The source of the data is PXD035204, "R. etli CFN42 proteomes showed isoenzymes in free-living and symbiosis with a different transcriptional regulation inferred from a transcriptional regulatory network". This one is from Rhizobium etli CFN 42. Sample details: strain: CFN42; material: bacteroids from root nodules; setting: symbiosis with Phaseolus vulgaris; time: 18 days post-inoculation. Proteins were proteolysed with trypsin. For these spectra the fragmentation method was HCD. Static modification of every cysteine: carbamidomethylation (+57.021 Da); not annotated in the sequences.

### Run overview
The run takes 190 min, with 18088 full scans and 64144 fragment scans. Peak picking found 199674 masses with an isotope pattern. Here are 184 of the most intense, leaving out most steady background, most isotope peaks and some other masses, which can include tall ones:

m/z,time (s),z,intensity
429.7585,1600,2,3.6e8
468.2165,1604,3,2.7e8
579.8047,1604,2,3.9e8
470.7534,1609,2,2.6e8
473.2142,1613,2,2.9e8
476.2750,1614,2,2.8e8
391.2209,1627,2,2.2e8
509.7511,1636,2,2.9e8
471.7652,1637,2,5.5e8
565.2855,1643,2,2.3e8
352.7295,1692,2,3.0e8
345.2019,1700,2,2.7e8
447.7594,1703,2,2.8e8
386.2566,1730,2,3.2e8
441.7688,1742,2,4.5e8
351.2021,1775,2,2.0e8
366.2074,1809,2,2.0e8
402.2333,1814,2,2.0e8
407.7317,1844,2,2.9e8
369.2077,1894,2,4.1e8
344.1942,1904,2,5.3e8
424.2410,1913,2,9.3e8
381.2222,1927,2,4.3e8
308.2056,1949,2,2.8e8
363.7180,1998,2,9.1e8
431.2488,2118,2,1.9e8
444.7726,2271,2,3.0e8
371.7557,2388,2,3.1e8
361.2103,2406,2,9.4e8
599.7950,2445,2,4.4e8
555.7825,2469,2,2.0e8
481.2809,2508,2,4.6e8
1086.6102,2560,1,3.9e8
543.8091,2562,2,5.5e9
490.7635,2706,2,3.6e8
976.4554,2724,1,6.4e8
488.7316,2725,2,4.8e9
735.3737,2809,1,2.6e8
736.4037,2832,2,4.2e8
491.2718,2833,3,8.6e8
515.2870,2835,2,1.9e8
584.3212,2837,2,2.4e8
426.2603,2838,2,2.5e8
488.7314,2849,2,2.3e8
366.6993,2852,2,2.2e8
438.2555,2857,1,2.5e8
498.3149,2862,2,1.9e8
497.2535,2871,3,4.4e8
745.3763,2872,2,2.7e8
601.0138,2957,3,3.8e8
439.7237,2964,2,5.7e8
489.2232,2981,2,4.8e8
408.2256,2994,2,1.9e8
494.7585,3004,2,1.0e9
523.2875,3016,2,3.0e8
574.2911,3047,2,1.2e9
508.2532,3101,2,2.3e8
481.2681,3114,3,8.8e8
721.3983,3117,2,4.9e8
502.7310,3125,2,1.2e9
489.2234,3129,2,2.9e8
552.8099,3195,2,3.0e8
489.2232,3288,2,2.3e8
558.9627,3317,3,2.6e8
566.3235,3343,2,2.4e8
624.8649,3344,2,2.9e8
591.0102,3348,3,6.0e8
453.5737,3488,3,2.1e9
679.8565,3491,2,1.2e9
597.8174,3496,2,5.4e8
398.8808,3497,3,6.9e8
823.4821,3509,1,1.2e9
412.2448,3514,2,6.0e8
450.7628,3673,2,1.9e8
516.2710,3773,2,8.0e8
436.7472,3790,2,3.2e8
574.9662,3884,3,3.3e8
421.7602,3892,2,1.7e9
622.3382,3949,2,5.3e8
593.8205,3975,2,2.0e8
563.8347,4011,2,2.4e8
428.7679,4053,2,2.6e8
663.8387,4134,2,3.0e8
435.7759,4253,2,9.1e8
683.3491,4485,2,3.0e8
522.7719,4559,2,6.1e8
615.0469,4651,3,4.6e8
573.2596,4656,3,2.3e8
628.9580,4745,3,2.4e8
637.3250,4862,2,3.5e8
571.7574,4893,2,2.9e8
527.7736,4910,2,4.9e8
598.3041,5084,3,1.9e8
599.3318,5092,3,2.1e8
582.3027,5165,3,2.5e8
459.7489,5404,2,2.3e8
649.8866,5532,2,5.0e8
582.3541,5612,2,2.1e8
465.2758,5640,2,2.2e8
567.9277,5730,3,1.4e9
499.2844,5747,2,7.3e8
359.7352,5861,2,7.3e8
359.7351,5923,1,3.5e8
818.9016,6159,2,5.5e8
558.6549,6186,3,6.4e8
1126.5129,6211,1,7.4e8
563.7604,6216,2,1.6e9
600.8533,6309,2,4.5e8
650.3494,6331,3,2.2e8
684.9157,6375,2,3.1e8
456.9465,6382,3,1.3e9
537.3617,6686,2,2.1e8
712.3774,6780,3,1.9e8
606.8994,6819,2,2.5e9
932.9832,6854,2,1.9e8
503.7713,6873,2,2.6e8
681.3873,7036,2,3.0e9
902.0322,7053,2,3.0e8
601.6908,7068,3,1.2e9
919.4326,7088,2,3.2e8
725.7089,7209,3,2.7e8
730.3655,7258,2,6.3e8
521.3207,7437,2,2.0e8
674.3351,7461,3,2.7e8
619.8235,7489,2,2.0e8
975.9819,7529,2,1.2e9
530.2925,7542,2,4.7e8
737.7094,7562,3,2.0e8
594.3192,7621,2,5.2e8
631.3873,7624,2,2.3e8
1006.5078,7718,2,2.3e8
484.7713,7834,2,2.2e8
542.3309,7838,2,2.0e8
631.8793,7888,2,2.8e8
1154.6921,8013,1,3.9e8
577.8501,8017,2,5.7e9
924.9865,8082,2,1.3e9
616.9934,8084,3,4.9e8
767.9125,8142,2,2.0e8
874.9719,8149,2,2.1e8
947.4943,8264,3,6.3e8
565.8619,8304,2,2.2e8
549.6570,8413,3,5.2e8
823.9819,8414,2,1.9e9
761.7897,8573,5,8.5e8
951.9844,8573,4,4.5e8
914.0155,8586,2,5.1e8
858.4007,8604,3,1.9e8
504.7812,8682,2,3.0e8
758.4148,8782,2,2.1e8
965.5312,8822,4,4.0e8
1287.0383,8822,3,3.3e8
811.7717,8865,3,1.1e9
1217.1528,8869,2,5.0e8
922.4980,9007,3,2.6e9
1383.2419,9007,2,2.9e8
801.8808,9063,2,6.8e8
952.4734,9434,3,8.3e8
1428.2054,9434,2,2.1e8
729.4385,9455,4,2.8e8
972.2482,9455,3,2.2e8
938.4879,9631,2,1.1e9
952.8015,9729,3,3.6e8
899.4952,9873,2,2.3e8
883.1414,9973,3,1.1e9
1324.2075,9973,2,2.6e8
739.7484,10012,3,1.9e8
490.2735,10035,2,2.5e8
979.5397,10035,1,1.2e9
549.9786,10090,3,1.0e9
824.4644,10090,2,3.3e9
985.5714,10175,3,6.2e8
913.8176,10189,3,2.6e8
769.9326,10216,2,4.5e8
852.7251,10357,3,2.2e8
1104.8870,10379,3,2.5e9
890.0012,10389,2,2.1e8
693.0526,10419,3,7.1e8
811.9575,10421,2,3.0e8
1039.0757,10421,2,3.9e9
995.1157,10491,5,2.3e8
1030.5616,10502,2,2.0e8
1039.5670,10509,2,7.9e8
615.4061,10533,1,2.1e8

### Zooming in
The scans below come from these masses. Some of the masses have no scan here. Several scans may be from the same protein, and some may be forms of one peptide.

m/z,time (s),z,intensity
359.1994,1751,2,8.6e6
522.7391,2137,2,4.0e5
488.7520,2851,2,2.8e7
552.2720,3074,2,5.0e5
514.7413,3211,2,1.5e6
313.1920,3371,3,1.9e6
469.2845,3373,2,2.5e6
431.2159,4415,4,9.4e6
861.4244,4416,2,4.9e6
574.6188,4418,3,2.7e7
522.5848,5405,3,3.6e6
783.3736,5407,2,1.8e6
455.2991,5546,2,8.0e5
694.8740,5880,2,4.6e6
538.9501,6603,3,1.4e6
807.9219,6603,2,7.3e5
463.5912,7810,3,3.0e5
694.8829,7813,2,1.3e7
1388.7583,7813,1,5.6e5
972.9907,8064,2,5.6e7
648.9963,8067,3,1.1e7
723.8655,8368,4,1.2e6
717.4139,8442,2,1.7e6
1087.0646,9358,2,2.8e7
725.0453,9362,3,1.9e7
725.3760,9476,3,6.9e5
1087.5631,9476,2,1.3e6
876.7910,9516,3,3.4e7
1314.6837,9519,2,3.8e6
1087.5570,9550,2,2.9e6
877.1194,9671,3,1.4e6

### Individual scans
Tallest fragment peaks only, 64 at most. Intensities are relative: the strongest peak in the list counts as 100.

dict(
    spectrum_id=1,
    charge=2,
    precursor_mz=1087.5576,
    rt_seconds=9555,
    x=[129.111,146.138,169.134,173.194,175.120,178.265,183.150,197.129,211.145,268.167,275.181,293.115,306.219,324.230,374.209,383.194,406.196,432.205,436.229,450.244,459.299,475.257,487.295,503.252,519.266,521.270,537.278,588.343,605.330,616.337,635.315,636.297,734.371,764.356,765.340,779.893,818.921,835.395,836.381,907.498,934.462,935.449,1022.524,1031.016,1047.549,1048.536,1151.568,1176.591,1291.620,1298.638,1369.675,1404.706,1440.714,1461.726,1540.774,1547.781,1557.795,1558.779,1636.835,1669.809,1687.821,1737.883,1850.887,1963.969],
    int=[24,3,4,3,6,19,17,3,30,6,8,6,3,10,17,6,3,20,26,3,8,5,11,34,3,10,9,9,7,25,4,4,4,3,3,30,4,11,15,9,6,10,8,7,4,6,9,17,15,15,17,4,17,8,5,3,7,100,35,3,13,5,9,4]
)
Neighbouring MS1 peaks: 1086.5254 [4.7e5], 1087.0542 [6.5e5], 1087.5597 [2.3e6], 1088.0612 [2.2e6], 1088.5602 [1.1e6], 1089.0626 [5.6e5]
Identified fragments: y1 at 175.120, a2 at 183.150, b2 at 211.145, int PGL at 268.167, int YE at 293.115, b3-H2O at 306.219, b3 at 324.230, int PIY at 374.209, int PGLD at 383.194, int IYE at 406.196, a4 at 459.299, b4 at 487.295, int PIYE at 503.252, y5 at 521.270, a5 at 588.343, b5 at 616.337, y6 at 636.297, y7 at 765.340, y15 2+ at 779.893, y8 at 836.381, y9 at 935.449, y19 2+ at 1031.016, y10 at 1048.536, y11 at 1176.591, y12 at 1291.620, y13 at 1404.706, y14 at 1461.726, y15-H2O at 1540.774, y15 at 1558.779, y16-H2O at 1669.809, y16 at 1687.821, y17 at 1850.887, y18 at 1963.969
Matches:
* IPIYEPGLDQLVAEN[Deamidated]TSTGR: 80%
* IPIYEPGLDQ[Deamidated]LVAENTSTGR: 15%
Protein: UDP-glucose 6-dehydrogenase (rkpK, Q2K584)

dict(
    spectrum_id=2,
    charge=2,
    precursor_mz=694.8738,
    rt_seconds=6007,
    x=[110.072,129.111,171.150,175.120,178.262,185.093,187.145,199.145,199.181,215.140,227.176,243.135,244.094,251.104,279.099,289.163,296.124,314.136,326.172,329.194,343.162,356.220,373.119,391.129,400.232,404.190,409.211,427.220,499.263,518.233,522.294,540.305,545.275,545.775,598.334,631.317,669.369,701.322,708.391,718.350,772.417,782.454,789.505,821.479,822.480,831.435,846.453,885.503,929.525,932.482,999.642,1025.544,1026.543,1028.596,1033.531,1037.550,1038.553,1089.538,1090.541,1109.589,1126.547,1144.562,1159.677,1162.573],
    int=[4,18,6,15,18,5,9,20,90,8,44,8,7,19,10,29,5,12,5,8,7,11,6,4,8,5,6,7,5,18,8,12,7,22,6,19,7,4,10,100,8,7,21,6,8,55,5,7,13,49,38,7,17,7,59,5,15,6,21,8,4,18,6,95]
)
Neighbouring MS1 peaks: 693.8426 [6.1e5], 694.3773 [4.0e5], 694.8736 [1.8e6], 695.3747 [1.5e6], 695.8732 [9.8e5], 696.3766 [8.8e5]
Identified fragments: y1 at 175.120, int TI-CO at 187.145, a2 at 199.181, int TI at 215.140, b2 at 227.176, int IE at 243.135, y2 at 289.163, int IND at 343.162, b3 at 356.220, y3 at 404.190, y4 at 518.233, b5-H2O at 540.305, y5 at 631.317, y6-NH3 at 701.322, y6 at 718.350, y7 at 831.435, y8 at 932.482, y9 at 1033.531, y10-H2O at 1144.562, y10 at 1162.573
Matches:
* LIETTISINDNR: 99%
Protein: UDP-glucose 6-dehydrogenase (rkpK, Q2K584)

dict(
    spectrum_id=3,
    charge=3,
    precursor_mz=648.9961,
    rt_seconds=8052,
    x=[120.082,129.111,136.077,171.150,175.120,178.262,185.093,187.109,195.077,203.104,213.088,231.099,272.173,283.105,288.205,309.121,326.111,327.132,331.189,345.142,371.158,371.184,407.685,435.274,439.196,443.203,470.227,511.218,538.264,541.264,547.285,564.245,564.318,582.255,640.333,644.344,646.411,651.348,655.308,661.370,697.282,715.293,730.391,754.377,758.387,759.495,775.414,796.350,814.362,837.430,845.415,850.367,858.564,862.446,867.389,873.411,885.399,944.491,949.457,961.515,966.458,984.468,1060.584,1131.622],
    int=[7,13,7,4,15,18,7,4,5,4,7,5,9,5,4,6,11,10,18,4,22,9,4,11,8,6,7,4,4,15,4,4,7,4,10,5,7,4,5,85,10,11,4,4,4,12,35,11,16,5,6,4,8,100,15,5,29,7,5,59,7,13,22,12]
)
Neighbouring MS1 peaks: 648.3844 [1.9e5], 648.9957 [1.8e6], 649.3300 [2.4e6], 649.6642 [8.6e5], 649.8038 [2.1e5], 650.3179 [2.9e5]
Identified fragments: imm. F at 120.082, y1 at 175.120, int PS at 185.093, int VS at 187.109, a2 at 203.104, b2-H2O at 213.088, b2 at 231.099, y2 at 288.205, b3-H2O at 327.132, y5 2+ at 331.189, b3 at 345.142, int PSAD at 371.158, y3 at 435.274, int PSADV at 470.227, b5-H2O at 511.218, int PSADVA at 541.264, y4-NH3 at 547.285, y4 at 564.318, b6-H2O at 582.255, y5-NH3 at 644.344, y5 at 661.370, b7-H2O at 697.282, b7 at 715.293, y6-NH3 at 758.387, y6 at 775.414, b8-H2O at 796.350, b8 at 814.362, y7-NH3 at 845.415, y7 at 862.446, b9-H2O at 867.389, b9 at 885.399, y8-NH3 at 944.491, y8 at 961.515, b10-H2O at 966.458, b10 at 984.468, y9 at 1060.584, y10 at 1131.622
Matches:
* ETNPSADVAVVSNPEFLR: 99%
Protein: UDP-glucose 6-dehydrogenase (rkpK, Q2K584)

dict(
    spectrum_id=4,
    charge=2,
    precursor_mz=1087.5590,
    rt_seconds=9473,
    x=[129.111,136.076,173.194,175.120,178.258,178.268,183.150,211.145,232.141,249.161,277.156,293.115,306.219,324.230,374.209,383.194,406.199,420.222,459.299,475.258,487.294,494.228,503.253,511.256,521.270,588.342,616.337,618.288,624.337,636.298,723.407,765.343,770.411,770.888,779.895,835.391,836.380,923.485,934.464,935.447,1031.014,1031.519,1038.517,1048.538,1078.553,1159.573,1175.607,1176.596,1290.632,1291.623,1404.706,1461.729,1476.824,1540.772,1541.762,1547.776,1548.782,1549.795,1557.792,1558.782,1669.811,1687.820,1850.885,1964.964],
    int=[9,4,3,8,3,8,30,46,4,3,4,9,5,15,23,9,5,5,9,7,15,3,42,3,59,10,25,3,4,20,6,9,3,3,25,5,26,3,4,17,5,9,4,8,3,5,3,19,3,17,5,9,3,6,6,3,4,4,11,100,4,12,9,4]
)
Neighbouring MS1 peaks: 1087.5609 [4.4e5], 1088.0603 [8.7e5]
Identified fragments: imm. Y at 136.076, y1 at 175.120, a2 at 183.150, b2 at 211.145, y2 at 232.141, int IY-CO at 249.161, int IY at 277.156, int YE at 293.115, b3-H2O at 306.219, b3 at 324.230, int PIY at 374.209, int PGLD at 383.194, int IYE at 406.199, y4 at 420.222, a4 at 459.299, b4 at 487.294, int PIYE at 503.253, int PGLDQ at 511.256, y5 at 521.270, a5 at 588.342, b5 at 616.337, y6-H2O at 618.288, int PGLDQL at 624.337, y6 at 636.298, y7 at 765.343, b7 at 770.411, y15-H2O 2+ at 770.888, y15 2+ at 779.895, y8 at 836.380, y9 at 935.447, y19 2+ at 1031.014, y19 2+ iso1 at 1031.519, y10 at 1048.538, precursor-H2O 2+ at 1078.553, y11-NH3 at 1159.573, y11 at 1176.596, y12 at 1291.623, y13 at 1404.706, y14 at 1461.729, y15-H2O at 1540.772, y15-NH3 at 1541.762, y15 at 1558.782, y16-H2O at 1669.811, y16 at 1687.820, y17 at 1850.885
Matches:
* IPIYEPGLDQLVAEN[Deamidated]TSTGR: 99%
Protein: UDP-glucose 6-dehydrogenase (rkpK, Q2K584)

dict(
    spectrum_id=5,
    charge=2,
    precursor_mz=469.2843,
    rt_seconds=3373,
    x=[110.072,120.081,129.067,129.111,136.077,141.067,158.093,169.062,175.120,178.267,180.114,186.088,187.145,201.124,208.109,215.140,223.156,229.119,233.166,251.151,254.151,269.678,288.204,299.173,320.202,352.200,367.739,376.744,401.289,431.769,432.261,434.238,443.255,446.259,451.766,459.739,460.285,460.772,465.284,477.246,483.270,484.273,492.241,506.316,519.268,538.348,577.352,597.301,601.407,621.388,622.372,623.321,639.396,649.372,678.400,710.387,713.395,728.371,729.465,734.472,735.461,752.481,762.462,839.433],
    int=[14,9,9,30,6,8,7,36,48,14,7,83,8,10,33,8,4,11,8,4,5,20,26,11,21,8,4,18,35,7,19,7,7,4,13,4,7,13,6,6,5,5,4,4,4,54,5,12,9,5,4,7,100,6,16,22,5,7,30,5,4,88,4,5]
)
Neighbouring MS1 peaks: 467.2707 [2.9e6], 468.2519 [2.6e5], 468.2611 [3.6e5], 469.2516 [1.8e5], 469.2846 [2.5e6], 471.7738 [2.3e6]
Identified fragments: imm. H at 110.072, a2 at 158.093, b2-NH3 at 169.062, y1 at 175.120, b2 at 186.088, int LT-CO at 187.145, int LT at 215.140, int HL-CO at 223.156, int HL at 251.151, y4 2+ at 269.678, y2 at 288.204, b3 at 299.173, y5 2+ at 320.202, int LTH at 352.200, y6-H2O 2+ at 367.739, y6 2+ at 376.744, y3 at 401.289, y7-H2O 2+ at 431.769, y7-NH3 2+ at 432.261, precursor-NH3 2+ at 460.772, int LTHL at 465.284, b5-H2O at 519.268, y4 at 538.348, y5-H2O at 621.388, y5-NH3 at 622.372, y5 at 639.396, y6-H2O at 734.472, y6-NH3 at 735.461, y6 at 752.481
Matches:
* GQLTHLLR: 99%
Protein: SAM-dependent methyltransferase protein (RHE_CH03811, Q2K3M7)

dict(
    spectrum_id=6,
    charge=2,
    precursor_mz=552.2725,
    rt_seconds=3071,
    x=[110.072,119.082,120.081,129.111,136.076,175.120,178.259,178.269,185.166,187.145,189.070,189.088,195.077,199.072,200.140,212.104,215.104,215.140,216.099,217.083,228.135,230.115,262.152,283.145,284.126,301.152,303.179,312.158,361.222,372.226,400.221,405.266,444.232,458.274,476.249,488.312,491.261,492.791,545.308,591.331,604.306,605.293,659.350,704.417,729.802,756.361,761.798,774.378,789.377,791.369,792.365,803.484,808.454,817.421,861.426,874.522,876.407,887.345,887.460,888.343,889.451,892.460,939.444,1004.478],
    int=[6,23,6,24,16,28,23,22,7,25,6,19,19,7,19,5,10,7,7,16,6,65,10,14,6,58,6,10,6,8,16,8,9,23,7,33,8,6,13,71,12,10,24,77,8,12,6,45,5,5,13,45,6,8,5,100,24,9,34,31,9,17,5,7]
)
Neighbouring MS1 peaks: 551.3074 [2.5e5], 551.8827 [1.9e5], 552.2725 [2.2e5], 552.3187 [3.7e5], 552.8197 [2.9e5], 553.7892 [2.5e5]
Identified fragments: y1 at 175.120, b2 at 215.104, y2 at 262.152, y3 at 361.222, y4 at 476.249, y5 at 604.306, y9 at 1004.478
Matches:
* VDAN[Deamidated]VQDVSR: 40%
* VDANVQ[Deamidated]DVSR: 35%
* none of these: 25%
Protein: UDP-glucose 6-dehydrogenase (rkpK, Q2K584), if the peptide is right

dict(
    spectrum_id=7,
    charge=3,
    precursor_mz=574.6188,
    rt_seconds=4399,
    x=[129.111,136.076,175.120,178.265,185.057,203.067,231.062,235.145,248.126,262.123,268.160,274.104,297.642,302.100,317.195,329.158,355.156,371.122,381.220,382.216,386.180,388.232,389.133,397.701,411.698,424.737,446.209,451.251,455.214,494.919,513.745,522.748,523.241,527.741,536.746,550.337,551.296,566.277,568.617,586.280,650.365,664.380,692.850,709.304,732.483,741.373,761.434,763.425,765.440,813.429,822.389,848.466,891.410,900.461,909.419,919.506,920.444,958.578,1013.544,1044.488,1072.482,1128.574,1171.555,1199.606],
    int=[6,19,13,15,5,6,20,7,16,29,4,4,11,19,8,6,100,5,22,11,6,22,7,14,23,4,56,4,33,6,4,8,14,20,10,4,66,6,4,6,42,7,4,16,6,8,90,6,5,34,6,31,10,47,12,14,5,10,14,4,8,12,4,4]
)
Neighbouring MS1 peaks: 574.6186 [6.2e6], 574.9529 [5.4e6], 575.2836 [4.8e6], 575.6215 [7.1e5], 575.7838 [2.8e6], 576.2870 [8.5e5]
Identified fragments: imm. Y at 136.076, y1 at 175.120, b5 2+ at 262.123, b6 2+ at 297.642, y3 at 317.195, b3 at 329.158, b7 2+ at 355.156, b4 at 386.180, y4 at 388.232, b8 2+ at 411.698, b9-H2O 2+ at 446.209, b9 2+ at 455.214, b5 at 523.241, b10-H2O 2+ at 527.741, b10 2+ at 536.746, y5 at 551.296, precursor-H2O 3+ at 568.617, b11 2+ at 586.280, y6 at 650.365, b7 at 709.304, y7 at 813.429, b8 at 822.389, b9-H2O at 891.410, y8 at 900.461, b9 at 909.419, y9 at 1013.544, a10 at 1044.488, b10 at 1072.482, y10 at 1128.574, b11 at 1171.555, y11 at 1199.606
Matches:
* RGDGHADLSYVYAAAR: 99%
Protein: UDP-glucose 6-dehydrogenase (rkpK, Q2K584)

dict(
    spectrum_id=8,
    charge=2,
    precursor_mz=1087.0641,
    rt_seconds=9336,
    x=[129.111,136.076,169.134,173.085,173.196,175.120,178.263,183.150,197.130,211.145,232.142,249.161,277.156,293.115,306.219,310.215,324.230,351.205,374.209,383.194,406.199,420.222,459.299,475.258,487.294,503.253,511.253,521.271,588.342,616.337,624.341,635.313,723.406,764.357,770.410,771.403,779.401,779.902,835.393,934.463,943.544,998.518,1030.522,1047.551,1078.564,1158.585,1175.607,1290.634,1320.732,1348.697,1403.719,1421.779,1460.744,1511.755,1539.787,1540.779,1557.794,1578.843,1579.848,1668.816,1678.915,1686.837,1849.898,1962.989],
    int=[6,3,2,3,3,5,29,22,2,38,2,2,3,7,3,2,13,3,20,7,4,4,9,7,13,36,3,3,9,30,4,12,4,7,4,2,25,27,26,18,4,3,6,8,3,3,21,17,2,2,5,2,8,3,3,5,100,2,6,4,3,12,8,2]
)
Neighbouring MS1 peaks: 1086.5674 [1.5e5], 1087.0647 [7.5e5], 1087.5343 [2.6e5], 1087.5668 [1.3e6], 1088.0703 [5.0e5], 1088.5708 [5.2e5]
Relative to scan 4, the neutral mass is about 0.99 Da lighter. Shared peaks include that scan's b3, b4, b5, b7, y1, y2, y4 and y5. Shifted by that mass: that scan's y6 to 635.313, y7 to 764.357, y8 to 835.393, y9 to 934.463, y10 to 1047.551.
Identified fragments: imm. Y at 136.076, y1 at 175.120, a2 at 183.150, b2 at 211.145, y2 at 232.142, int IY-CO at 249.161, int IY at 277.156, int YE at 293.115, b3-H2O at 306.219, b3 at 324.230, int PIY at 374.209, int PGLD at 383.194, int IYE at 406.199, y4 at 420.222, a4 at 459.299, b4 at 487.294, int PIYE at 503.253, int PGLDQ at 511.253, y5 at 521.271, a5 at 588.342, b5 at 616.337, int PGLDQL at 624.341, y6 at 635.313, y7 at 764.357, b7 at 770.410, y15 2+ at 779.401, y15 2+ iso1 at 779.902, y8 at 835.393, y9 at 934.463, b9 at 998.518, y19 2+ at 1030.522, y10 at 1047.551, y11-NH3 at 1158.585, y11 at 1175.607, y12 at 1290.634, b12-H2O at 1320.732, y13 at 1403.719, y14 at 1460.744, y15-H2O at 1539.787, y15-NH3 at 1540.779, y15 at 1557.794, y16-H2O at 1668.816, y16 at 1686.837, y17 at 1849.898, y18 at 1962.989
Matches:
* IPIYEPGLDQLVAENTSTGR: 99%
Protein: UDP-glucose 6-dehydrogenase (rkpK, Q2K584)

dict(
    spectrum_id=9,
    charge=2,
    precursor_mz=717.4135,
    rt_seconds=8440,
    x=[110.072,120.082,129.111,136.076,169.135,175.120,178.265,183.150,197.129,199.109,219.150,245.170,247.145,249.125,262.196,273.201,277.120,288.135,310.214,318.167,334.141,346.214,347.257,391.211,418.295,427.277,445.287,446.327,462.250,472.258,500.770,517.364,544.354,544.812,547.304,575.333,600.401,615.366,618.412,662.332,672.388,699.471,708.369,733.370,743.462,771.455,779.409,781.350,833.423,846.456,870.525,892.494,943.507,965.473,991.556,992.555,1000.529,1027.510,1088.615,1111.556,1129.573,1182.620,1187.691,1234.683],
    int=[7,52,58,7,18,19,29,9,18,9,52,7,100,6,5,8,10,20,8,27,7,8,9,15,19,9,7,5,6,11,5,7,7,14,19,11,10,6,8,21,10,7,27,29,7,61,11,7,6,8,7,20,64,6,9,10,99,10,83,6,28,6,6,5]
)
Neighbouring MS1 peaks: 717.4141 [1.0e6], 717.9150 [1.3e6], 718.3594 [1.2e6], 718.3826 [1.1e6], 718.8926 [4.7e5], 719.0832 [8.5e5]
Identified fragments: imm. H at 110.072, imm. F at 120.082, a2 at 219.150, b2 at 247.145, int PVL at 310.214, y3 at 318.167, b3 at 346.214, int PHGV at 391.211, y11 2+ at 544.812, int PVLAPH at 615.366, y7 at 708.369, y8 at 779.409, y9 at 892.494, y10 at 991.556, y10 iso1 at 992.555, y11 at 1088.615, y12 at 1187.691
Matches:
* VFVPVLAPHGVPTT: 99%
Protein: SAM-dependent methyltransferase protein (RHE_CH03811, Q2K3M7)

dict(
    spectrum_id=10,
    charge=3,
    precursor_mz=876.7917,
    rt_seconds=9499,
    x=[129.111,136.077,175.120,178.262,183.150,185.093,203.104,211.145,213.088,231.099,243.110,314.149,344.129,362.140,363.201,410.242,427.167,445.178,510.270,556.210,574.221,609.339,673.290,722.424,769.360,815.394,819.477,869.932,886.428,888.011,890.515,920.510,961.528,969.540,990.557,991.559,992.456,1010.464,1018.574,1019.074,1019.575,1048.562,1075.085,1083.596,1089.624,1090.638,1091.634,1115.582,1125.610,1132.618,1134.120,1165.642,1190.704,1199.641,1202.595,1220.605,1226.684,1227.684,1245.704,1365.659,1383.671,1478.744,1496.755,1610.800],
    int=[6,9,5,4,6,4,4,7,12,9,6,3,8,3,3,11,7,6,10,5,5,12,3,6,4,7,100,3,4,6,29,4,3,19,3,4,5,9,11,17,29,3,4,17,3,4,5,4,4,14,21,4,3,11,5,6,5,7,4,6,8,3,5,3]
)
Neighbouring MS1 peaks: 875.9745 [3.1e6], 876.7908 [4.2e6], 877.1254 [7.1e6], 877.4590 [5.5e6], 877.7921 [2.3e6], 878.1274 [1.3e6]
Identified fragments: imm. Y at 136.077, y1 at 175.120, int PL-CO at 183.150, a2 at 203.104, int PL at 211.145, b2-H2O at 213.088, b2 at 231.099, int NQ at 243.110, int NQA at 314.149, b3-H2O at 344.129, b3 at 362.140, y3 at 363.201, y7 2+ at 410.242, b4-H2O at 445.178, y4 at 510.270, b5-H2O at 574.221, y5 at 609.339, b6-H2O at 673.290, y6 at 722.424, y7 at 819.477, b14 2+ at 869.932, y15 2+ at 888.011, y8 at 890.515, y16 2+ at 969.540, b8-H2O at 992.456, b8 at 1010.464, y9 at 1018.574, y17 2+ at 1019.074, y17 2+ iso1 at 1019.575, y18-NH3 2+ at 1075.085, y18 2+ at 1083.596, y10-NH3 at 1115.582, y19-NH3 2+ at 1125.610, y10 at 1132.618, y19 2+ at 1134.120, y20 2+ at 1199.641, b10-H2O at 1202.595, b10 at 1220.605, y11-H2O at 1227.684, y11 at 1245.704, b11-H2O at 1365.659, b11 at 1383.671, b12-H2O at 1478.744, b12 at 1496.755, b13 at 1610.800
Matches:
* ETMTEVYRPLYLNQAPLVFTSR: 99%
Protein: UDP-glucose 6-dehydrogenase (rkpK, Q2K584)

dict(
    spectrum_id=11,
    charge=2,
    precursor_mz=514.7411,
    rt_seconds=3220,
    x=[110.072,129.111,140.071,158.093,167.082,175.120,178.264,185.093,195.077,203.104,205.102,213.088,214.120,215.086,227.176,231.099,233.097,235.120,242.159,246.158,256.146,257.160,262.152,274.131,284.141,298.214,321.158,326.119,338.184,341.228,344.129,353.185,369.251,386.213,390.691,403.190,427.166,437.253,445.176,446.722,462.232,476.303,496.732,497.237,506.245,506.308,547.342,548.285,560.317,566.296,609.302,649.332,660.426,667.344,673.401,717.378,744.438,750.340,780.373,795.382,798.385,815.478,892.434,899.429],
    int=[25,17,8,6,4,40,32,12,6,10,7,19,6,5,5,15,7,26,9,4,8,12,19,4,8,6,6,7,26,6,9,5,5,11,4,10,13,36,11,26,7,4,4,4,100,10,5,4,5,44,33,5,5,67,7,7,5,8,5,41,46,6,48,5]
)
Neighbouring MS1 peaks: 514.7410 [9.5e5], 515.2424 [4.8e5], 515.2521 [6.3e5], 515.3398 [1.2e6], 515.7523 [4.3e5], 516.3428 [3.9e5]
Identified fragments: y1-NH3 at 158.093, y1 at 175.120, a2 at 203.104, b2-H2O at 213.088, b2 at 231.099, y2-NH3 at 321.158, y2 at 338.184, b3-H2O at 344.129, y6-H2O 2+ at 390.691, y3 at 437.253, b4-H2O at 445.176, y4-H2O at 548.285, y4 at 566.296, y5-H2O at 649.332, y5 at 667.344, y6-H2O at 780.373, y6 at 798.385, y7 at 899.429
Matches:
* ETMTEVYR: 99%
Protein: UDP-glucose 6-dehydrogenase (rkpK, Q2K584)

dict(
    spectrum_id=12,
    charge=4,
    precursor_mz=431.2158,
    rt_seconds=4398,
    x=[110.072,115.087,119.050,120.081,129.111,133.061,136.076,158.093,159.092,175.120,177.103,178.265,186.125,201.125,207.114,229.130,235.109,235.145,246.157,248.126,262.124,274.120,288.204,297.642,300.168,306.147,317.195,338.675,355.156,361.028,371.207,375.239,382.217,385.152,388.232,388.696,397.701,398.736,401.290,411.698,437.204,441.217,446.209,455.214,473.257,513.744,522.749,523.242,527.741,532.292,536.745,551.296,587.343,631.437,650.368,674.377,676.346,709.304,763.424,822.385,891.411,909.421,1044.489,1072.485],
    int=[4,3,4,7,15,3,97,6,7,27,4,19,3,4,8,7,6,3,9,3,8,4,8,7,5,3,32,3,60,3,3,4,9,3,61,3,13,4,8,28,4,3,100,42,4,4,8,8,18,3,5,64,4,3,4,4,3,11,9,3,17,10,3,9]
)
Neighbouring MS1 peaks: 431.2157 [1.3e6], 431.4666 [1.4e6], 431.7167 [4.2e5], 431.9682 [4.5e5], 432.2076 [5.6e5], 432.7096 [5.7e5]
The same neutral mass as scan 7, at another charge and at about the same time. Shared peaks include scan 7's b9 2+, b10, b10 2+, y1, y3, y4, y5 and y6.
Identified fragments: imm. H at 110.072, imm. Y at 136.076, y1-NH3 at 158.093, y1 at 175.120, int LS at 201.125, int YA-CO at 207.114, y2-NH3 at 229.130, int YA at 235.109, y2 at 246.157, b5 2+ at 262.124, b6 2+ at 297.642, y3-NH3 at 300.168, int YAA at 306.147, y3 at 317.195, b7 2+ at 355.156, y4-NH3 at 371.207, y4 at 388.232, b8 2+ at 411.698, b9-H2O 2+ at 446.209, b9 2+ at 455.214, b5 at 523.242, b10-H2O 2+ at 527.741, b10 2+ at 536.745, y5 at 551.296, y6 at 650.368, b7 at 709.304, b8 at 822.385, b9-H2O at 891.411, b9 at 909.421, a10 at 1044.489, b10 at 1072.485
Matches:
* RGDGHADLSYVYAAAR: 99%
Protein: UDP-glucose 6-dehydrogenase (rkpK, Q2K584)

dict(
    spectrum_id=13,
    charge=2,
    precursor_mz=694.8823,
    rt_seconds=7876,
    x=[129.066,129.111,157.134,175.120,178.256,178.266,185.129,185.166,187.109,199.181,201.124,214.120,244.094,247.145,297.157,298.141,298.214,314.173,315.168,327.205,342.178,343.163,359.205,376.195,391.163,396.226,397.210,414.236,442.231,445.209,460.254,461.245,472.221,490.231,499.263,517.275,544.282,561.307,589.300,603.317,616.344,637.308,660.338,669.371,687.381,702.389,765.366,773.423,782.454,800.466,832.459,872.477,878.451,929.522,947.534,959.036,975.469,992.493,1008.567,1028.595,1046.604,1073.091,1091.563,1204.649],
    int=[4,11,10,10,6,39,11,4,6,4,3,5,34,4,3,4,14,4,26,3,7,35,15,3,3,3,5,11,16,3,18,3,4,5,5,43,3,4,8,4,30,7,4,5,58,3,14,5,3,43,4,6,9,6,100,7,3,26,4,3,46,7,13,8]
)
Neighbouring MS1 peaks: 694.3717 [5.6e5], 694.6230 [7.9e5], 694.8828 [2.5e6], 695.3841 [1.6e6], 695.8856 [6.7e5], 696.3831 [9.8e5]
Identified fragments: b2 at 129.066, int IA-CO at 157.134, y1 at 175.120, int IA at 185.129, b3 at 244.094, int VF at 247.145, int DVV at 314.173, a4 at 315.168, y3-NH3 at 342.178, b4 at 343.163, y3 at 359.205, a5 at 414.236, b5 at 442.231, y4 at 460.254, int DVVF at 461.245, y5-H2O at 499.263, y5 at 517.275, a6 at 561.307, b6 at 589.300, y6 at 616.344, y7-H2O at 669.371, y7 at 687.381, b7 at 702.389, b8 at 773.423, y8-H2O at 782.454, y8 at 800.466, y9 at 947.534, y10-H2O at 1028.595, y10 at 1046.604
Matches:
* GADVVFIAVGTPSR: 99%
Protein: UDP-glucose 6-dehydrogenase (rkpK, Q2K584)

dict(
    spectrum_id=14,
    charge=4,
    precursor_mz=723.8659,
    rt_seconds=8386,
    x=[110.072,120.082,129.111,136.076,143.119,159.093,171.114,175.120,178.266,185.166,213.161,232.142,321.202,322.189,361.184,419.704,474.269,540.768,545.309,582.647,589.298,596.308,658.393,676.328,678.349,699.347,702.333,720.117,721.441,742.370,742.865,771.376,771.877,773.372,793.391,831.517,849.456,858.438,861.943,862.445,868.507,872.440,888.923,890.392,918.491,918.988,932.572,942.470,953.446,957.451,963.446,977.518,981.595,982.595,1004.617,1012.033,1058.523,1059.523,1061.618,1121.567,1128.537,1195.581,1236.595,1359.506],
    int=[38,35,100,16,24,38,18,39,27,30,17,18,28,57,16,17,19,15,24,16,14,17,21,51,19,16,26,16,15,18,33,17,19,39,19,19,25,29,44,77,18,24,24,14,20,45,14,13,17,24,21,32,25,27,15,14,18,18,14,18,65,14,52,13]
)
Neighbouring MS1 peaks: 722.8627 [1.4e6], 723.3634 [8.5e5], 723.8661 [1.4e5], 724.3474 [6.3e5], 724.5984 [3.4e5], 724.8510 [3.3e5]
Identified fragments: nothing assigned
Matches: no peptide assigned
Several fragments fit a peptide of similar m/z: RVPTGPIFIHGGGNFGDIWVAHQDFR, 4+, precursor 724.12. Ions: y1 at 175.120, y2 at 322.189, y5 at 702.333, b7 at 721.441, y6 at 773.372, b8 at 868.507, y7 at 872.440, y8 at 1058.523

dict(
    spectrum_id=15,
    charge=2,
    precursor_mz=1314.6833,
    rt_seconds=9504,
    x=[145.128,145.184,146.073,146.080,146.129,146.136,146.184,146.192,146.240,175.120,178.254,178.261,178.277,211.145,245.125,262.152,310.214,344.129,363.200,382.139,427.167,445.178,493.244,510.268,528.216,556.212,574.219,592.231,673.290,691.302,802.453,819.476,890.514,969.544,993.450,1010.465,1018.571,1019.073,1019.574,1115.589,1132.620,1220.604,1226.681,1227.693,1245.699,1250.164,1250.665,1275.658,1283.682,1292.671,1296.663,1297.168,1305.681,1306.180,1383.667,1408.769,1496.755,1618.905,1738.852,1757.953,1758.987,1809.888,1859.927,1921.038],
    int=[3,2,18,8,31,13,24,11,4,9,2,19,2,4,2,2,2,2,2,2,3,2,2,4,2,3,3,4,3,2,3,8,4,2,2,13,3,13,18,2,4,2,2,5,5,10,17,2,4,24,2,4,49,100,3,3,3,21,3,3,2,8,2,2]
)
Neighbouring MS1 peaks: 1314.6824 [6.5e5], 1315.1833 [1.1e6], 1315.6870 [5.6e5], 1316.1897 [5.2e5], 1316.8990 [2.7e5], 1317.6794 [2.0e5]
Same neutral mass as scan 10, at another charge and at about the same time. The peaks in common include that scan's y4, y7, y8, y9, y10, y11, y16 2+ and y17 2+.
Identified fragments: y1 at 175.120, int PL at 211.145, y2-NH3 at 245.125, y2 at 262.152, int PLV at 310.214, b3-H2O at 344.129, y3 at 363.200, b4-H2O at 445.178, y4-NH3 at 493.244, y4 at 510.268, b5-H2O at 574.219, b5 at 592.231, b6-H2O at 673.290, b6 at 691.302, y7-NH3 at 802.453, y7 at 819.476, y8 at 890.514, y16 2+ at 969.544, b8 at 1010.465, y9 at 1018.571, y17 2+ at 1019.073, y17 2+ iso1 at 1019.574, y10-NH3 at 1115.589, y10 at 1132.620, b10 at 1220.604, y11-H2O at 1227.693, y11 at 1245.699, y21 2+ at 1250.164, y21 2+ iso1 at 1250.665, precursor-H2O 2+ at 1305.681, precursor-NH3 2+ at 1306.180, b11 at 1383.667, y12 at 1408.769, b12 at 1496.755, y14 at 1618.905, b14 at 1738.852, b15 at 1809.888, y16-NH3 at 1921.038
Matches:
* ETMTEVYRPLYLNQAPLVFTSR: 99%
Protein: UDP-glucose 6-dehydrogenase (rkpK, Q2K584)

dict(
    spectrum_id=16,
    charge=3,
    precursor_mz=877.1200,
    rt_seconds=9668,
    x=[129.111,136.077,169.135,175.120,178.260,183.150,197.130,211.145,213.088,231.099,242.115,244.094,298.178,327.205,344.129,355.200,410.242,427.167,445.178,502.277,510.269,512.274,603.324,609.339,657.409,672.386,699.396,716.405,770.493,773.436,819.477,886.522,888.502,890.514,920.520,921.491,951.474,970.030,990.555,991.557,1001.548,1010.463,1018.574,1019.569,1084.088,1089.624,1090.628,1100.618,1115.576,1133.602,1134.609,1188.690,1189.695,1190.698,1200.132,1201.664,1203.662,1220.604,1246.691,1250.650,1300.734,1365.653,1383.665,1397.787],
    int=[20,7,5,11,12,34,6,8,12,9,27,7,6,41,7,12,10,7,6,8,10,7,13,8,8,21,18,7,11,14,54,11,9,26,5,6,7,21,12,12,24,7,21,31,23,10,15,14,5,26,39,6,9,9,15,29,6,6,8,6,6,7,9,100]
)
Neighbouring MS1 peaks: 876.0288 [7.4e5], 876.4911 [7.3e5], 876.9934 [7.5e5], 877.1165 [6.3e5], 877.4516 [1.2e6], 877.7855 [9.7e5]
Against scan 10, this peptide measures about 0.98 Da heavier. The peaks in common include that scan's b11, y1, y4, y5, y7, y7 2+, y8 and y9. Shifted by that mass, divided by the ion's charge: scan 10's y10 to 1133.602, y11 to 1246.691, y15 2+ to 888.502, y16 2+ to 970.030, y17 2+ to 1019.569.
Identified fragments: imm. Y at 136.077, y1 at 175.120, int PL-CO at 183.150, int PL at 211.145, b2-H2O at 213.088, b2 at 231.099, int N[Deamidated]Q at 244.094, b3-H2O at 344.129, y7 2+ at 410.242, b4-H2O at 445.178, y4 at 510.269, y5 at 609.339, y7 at 819.477, y15 2+ at 888.502, y8 at 890.514, y16 2+ at 970.030, y9-NH3 at 1001.548, b8 at 1010.463, y9 at 1018.574, y17 2+ at 1019.569, y18 2+ at 1084.088, y10 at 1133.602, y19 2+ at 1134.609, y20 2+ at 1200.132, b10 at 1220.604, y11 at 1246.691, y21 2+ at 1250.650, b11-H2O at 1365.653, b11 at 1383.665
Matches:
* ETMTEVYRPLYLN[Deamidated]QAPLVFTSR: 99%
Protein: UDP-glucose 6-dehydrogenase (rkpK, Q2K584)

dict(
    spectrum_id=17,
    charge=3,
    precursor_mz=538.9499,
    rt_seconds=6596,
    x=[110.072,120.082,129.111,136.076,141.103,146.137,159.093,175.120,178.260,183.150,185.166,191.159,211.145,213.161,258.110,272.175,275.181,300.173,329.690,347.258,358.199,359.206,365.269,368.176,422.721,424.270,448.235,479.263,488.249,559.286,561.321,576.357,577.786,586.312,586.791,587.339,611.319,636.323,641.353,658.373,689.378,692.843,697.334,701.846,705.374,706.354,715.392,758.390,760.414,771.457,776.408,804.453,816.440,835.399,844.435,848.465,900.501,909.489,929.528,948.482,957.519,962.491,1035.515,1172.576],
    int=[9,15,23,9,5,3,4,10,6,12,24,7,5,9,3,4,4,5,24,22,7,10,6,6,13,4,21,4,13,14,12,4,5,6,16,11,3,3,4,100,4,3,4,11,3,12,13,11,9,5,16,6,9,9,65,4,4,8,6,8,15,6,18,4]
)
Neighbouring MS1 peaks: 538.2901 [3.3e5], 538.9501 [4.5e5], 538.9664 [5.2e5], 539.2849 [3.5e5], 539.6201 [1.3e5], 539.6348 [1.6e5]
Identified fragments: imm. H at 110.072, imm. F at 120.082, y1 at 175.120, a2 at 185.166, b2 at 213.161, y2 at 272.175, y3 at 359.206, int MVH at 368.176, y4 at 488.249, y5 at 559.286, y10-H2O 2+ at 577.786, y10 2+ at 586.791, y11 2+ at 636.323, y12-H2O 2+ at 692.843, y12 2+ at 701.846, y6 at 706.354, y13 2+ at 758.390, y7 at 835.399, b8 at 909.489, y8 at 948.482, y9 at 1035.515, y10 at 1172.576
Matches:
* VLMVHSLEFAESPR: 99%
Protein: SAM-dependent methyltransferase protein (RHE_CH03811, Q2K3M7)
Probably co-isolated: RPIGYQELPIAAMR, 3+, precursor 538.97. Ions: b4 at 424.270, y4 at 448.235, y5 at 561.321, y6 at 658.373, b6 at 715.392, y7 at 771.457, b7 at 844.435, y8 at 900.501, b8 at 957.519

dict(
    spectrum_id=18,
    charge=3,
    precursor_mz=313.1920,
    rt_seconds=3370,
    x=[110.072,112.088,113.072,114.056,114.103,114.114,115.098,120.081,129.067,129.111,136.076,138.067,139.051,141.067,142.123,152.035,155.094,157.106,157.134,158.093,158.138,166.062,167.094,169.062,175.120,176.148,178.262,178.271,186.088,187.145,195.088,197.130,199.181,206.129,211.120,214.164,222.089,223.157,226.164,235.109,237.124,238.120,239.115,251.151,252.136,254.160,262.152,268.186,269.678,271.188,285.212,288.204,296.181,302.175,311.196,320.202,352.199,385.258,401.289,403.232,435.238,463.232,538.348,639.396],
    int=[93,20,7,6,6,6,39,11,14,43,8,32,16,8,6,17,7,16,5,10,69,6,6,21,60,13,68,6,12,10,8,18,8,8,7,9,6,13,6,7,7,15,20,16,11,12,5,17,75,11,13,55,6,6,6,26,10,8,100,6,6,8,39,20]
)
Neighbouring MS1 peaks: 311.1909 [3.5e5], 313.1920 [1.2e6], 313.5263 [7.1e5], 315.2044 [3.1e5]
The same neutral mass as scan 5, at another charge and at about the same time. Recurring here: that scan's b2, y1, y2, y3, y4, y4 2+, y5 and y5 2+.
Identified fragments: imm. H at 110.072, imm. R-NH3 at 112.088, a2 at 158.093, b2-NH3 at 169.062, y1 at 175.120, b2 at 186.088, int TH-CO at 211.120, int HL-CO at 223.157, int TH at 239.115, int HL at 251.151, y4 2+ at 269.678, y2 at 288.204, y5-H2O 2+ at 311.196, y5 2+ at 320.202, int LTH at 352.199, y3 at 401.289, y4 at 538.348, y5 at 639.396
Matches:
* GQLTHLLR: 99%
Protein: SAM-dependent methyltransferase protein (RHE_CH03811, Q2K3M7)

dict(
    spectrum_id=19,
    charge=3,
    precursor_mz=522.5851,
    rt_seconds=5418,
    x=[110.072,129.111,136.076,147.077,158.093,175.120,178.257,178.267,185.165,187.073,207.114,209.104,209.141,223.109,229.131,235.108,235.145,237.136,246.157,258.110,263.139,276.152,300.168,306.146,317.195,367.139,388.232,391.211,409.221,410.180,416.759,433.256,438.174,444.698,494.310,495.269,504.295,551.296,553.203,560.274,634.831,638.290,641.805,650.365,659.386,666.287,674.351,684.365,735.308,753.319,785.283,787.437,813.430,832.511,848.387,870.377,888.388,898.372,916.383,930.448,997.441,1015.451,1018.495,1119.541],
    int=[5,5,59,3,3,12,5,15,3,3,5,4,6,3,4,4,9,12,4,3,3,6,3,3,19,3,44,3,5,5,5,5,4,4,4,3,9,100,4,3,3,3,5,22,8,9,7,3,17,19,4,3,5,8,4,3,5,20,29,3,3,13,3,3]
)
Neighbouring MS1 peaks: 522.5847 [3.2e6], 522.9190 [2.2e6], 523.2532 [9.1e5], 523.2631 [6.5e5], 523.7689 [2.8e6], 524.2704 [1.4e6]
Against scan 12, the neutral mass is about 156.10 Da lighter. Recurring here: scan 12's y1, y2, y3, y4, y5 and y6. Moved by the same mass: scan 12's b5 to 367.139 (b4 here), b7 to 553.203 (b6 here), b8 to 666.287 (b7 here), b9 to 753.319 (b8 here), b10 to 916.383 (b9 here).
Identified fragments: imm. H at 110.072, imm. Y at 136.076, y1-NH3 at 158.093, y1 at 175.120, int AD at 187.073, int YA-CO at 207.114, int HA at 209.104, y2-NH3 at 229.131, int YA at 235.108, int YV-CO at 235.145, y2 at 246.157, int YV at 263.139, y5 2+ at 276.152, y3-NH3 at 300.168, int YAA at 306.146, y3 at 317.195, b4 at 367.139, y4 at 388.232, a5 at 410.180, b5 at 438.174, y5 at 551.296, b6 at 553.203, a7 at 638.290, y6 at 650.365, b7 at 666.287, b8-H2O at 735.308, b8 at 753.319, y7 at 813.430, a9 at 888.388, b9-H2O at 898.372, b9 at 916.383, b10-H2O at 997.441, b10 at 1015.451
Matches:
* GDGHADLSYVYAAAR: 99%
Protein: UDP-glucose 6-dehydrogenase (rkpK, Q2K584)

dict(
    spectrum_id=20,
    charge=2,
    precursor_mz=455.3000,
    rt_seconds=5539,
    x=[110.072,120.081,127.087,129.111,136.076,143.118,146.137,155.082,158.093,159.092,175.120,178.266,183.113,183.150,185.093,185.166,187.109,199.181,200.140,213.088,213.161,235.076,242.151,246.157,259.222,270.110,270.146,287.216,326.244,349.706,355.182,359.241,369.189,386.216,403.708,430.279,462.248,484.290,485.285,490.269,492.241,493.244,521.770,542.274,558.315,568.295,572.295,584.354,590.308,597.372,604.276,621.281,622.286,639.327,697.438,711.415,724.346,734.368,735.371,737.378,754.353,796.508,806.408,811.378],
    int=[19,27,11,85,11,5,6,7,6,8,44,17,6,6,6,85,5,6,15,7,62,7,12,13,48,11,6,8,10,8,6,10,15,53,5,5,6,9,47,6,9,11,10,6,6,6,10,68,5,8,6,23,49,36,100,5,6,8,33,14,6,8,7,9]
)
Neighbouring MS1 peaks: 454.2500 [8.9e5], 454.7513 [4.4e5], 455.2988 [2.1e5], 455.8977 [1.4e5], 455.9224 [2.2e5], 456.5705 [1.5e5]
Identified fragments: y1-NH3 at 158.093, y1 at 175.120, a2 at 185.166, b2 at 213.161, b3 at 326.244, y3-NH3 at 369.189, y3 at 386.216, y4 at 485.285, y5 at 584.354, y6 at 697.438, y7 at 796.508
Matches:
* LVIVVPNR: 99%
Protein: SAM-dependent methyltransferase protein (RHE_CH03811, Q2K3M7)

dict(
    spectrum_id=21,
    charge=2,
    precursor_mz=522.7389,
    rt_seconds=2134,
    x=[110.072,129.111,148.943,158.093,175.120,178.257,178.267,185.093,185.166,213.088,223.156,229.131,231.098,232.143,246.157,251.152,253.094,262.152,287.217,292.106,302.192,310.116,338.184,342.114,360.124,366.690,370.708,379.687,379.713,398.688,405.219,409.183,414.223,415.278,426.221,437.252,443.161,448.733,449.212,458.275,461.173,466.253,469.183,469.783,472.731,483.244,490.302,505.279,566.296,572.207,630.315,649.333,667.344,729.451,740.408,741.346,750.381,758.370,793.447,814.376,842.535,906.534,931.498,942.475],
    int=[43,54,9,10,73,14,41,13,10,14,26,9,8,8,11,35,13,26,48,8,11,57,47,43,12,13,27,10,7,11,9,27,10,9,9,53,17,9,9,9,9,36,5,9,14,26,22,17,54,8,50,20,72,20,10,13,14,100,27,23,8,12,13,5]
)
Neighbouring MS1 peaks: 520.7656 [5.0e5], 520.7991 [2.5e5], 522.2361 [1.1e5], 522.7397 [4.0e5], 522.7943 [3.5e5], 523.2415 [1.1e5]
Against scan 11, the neutral mass is about 16.00 Da heavier. The peaks in common include that scan's b2, y1, y2, y3, y4 and y5. Shifted by that mass: that scan's y6 to 814.376.
Identified fragments: y1-NH3 at 158.093, y1 at 175.120, b2-H2O at 213.088, b2 at 231.098, y2 at 338.184, b3-H2O at 360.124, y6-H2O 2+ at 398.688, y3 at 437.252, y7-H2O 2+ at 449.212, b4-H2O at 461.173, y4 at 566.296, y5-H2O at 649.333, y5 at 667.344, y6-CH4SO at 750.381, y6 at 814.376
Matches:
* ETM[Oxidation]TEVYR: 99%
Protein: UDP-glucose 6-dehydrogenase (rkpK, Q2K584)

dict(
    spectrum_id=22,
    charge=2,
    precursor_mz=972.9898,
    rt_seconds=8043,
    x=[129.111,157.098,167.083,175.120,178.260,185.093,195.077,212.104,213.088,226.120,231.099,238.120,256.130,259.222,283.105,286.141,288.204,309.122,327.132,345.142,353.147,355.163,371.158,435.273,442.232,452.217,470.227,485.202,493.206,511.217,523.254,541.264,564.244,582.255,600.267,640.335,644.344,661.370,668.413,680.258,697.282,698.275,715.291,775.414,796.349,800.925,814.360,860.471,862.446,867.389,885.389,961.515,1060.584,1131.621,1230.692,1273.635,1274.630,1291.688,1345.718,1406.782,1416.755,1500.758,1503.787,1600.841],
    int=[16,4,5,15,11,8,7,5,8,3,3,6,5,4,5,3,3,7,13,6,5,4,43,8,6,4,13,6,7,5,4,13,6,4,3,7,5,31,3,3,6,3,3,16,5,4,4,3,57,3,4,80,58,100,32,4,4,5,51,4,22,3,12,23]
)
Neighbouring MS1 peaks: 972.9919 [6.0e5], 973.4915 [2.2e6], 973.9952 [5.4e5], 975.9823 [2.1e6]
Same neutral mass as scan 3, at another charge and at about the same time. Shared peaks include that scan's y2, y3, y5, y6, y7, y8, y9 and y10.
Identified fragments: int PS-CO at 157.098, int PS-H2O at 167.083, y1 at 175.120, int PS at 185.093, int NP at 212.104, b2-H2O at 213.088, b2 at 231.099, int PSA-H2O at 238.120, int PSA at 256.130, int ADV at 286.141, y2 at 288.204, b3-H2O at 327.132, b3 at 345.142, int PSAD at 371.158, y3 at 435.273, int PSADV at 470.227, b5-H2O at 511.217, int PSADVA at 541.264, b6-H2O at 582.255, b6 at 600.267, y5-NH3 at 644.344, y5 at 661.370, b7-H2O at 697.282, b7 at 715.291, y6 at 775.414, b8-H2O at 796.349, y15 2+ at 800.925, b8 at 814.360, y7 at 862.446, b9-H2O at 867.389, y8 at 961.515, y9 at 1060.584, y10 at 1131.621, y11 at 1230.692, y12 at 1345.718, y13 at 1416.755, y14 at 1503.787, y15 at 1600.841
Matches:
* ETNPSADVAVVSNPEFLR: 99%
Protein: UDP-glucose 6-dehydrogenase (rkpK, Q2K584)

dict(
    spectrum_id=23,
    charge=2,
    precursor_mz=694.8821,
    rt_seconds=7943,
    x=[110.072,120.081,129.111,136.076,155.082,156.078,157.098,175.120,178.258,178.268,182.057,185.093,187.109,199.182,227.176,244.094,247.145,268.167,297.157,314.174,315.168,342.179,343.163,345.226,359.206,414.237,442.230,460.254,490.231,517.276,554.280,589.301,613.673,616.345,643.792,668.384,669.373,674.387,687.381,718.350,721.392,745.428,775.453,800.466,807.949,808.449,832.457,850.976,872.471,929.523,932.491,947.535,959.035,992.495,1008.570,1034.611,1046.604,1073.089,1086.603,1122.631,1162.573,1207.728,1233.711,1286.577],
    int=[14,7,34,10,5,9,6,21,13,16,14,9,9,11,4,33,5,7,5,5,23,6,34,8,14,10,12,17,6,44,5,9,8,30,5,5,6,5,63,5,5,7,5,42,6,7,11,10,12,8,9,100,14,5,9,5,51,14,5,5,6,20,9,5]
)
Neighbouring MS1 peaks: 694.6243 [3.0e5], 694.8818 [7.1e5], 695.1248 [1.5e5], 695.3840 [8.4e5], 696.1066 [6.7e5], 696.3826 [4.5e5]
Same precursor as scan 13. The peaks in common include scan 13's y3, y4, y5, y6, y7, y8, y9 and y10.
Identified fragments: imm. F at 120.081, int VG at 157.098, y1 at 175.120, int PS at 185.093, b3 at 244.094, int VF at 247.145, int DVV at 314.174, a4 at 315.168, y3-NH3 at 342.179, b4 at 343.163, y3 at 359.206, a5 at 414.237, b5 at 442.230, y4 at 460.254, y5 at 517.276, b6 at 589.301, y6 at 616.345, y7-H2O at 669.373, y7 at 687.381, y8 at 800.466, y9 at 947.535, y10 at 1046.604
Matches:
* GADVVFIAVGTPSR: 99%
Protein: UDP-glucose 6-dehydrogenase (rkpK, Q2K584)

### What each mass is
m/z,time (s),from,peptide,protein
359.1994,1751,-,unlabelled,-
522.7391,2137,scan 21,ETM[Oxidation]TEVYR,rkpK
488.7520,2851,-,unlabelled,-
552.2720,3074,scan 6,VDAN[Deamidated]VQDVSR (only a guess),"rkpK, if the peptide is right"
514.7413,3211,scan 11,ETMTEVYR,rkpK
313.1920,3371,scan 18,GQLTHLLR,SAM-dependent methyltransferase protein (Q2K3M7)
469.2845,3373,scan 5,GQLTHLLR,SAM-dependent methyltransferase protein (Q2K3M7)
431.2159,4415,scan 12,RGDGHADLSYVYAAAR,rkpK
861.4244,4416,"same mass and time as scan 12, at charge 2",RGDGHADLSYVYAAAR,rkpK
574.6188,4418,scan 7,RGDGHADLSYVYAAAR,rkpK
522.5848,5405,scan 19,GDGHADLSYVYAAAR,rkpK
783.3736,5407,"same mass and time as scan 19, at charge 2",GDGHADLSYVYAAAR,rkpK
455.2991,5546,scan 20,LVIVVPNR,SAM-dependent methyltransferase protein (Q2K3M7)
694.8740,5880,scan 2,LIETTISINDNR,rkpK
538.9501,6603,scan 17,VLMVHSLEFAESPR,SAM-dependent methyltransferase protein (Q2K3M7)
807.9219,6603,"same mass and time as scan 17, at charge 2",VLMVHSLEFAESPR,SAM-dependent methyltransferase protein (Q2K3M7)
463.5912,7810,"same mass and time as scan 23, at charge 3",GADVVFIAVGTPSR,rkpK
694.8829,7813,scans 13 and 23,GADVVFIAVGTPSR,rkpK
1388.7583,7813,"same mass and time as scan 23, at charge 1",GADVVFIAVGTPSR,rkpK
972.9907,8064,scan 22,ETNPSADVAVVSNPEFLR,rkpK
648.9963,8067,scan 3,ETNPSADVAVVSNPEFLR,rkpK
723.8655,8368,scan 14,unlabelled,-
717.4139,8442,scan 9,VFVPVLAPHGVPTT,SAM-dependent methyltransferase protein (Q2K3M7)
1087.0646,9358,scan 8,IPIYEPGLDQLVAENTSTGR,rkpK
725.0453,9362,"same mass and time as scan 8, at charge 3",IPIYEPGLDQLVAENTSTGR,rkpK
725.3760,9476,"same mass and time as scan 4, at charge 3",IPIYEPGLDQLVAEN[Deamidated]TSTGR,rkpK
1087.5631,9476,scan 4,IPIYEPGLDQLVAEN[Deamidated]TSTGR,rkpK
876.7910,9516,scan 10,ETMTEVYRPLYLNQAPLVFTSR,rkpK
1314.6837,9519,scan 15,ETMTEVYRPLYLNQAPLVFTSR,rkpK
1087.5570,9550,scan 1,IPIYEPGLDQLVAEN[Deamidated]TSTGR (site uncertain),rkpK
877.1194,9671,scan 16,ETMTEVYRPLYLN[Deamidated]QAPLVFTSR,rkpK

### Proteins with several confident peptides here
- Scans 1, 2, 3, 4, 7, 8, 10, 11, 12, 13, 15, 16, 19, 21, 22 and 23: 8 peptides of UDP-glucose 6-dehydrogenase (rkpK, Q2K584). These scans cover residues 40-59, 72-101, 133-150, 175-196 and 280-291 of its 435 residues. Scan 6 may belong here too.
- Scans 5, 9, 17, 18 and 20: 4 peptides of SAM-dependent methyltransferase protein (RHE_CH03811, Q2K3M7). These scans cover residues 74-87, 103-110, 131-138 and 205-218 of its 221 residues.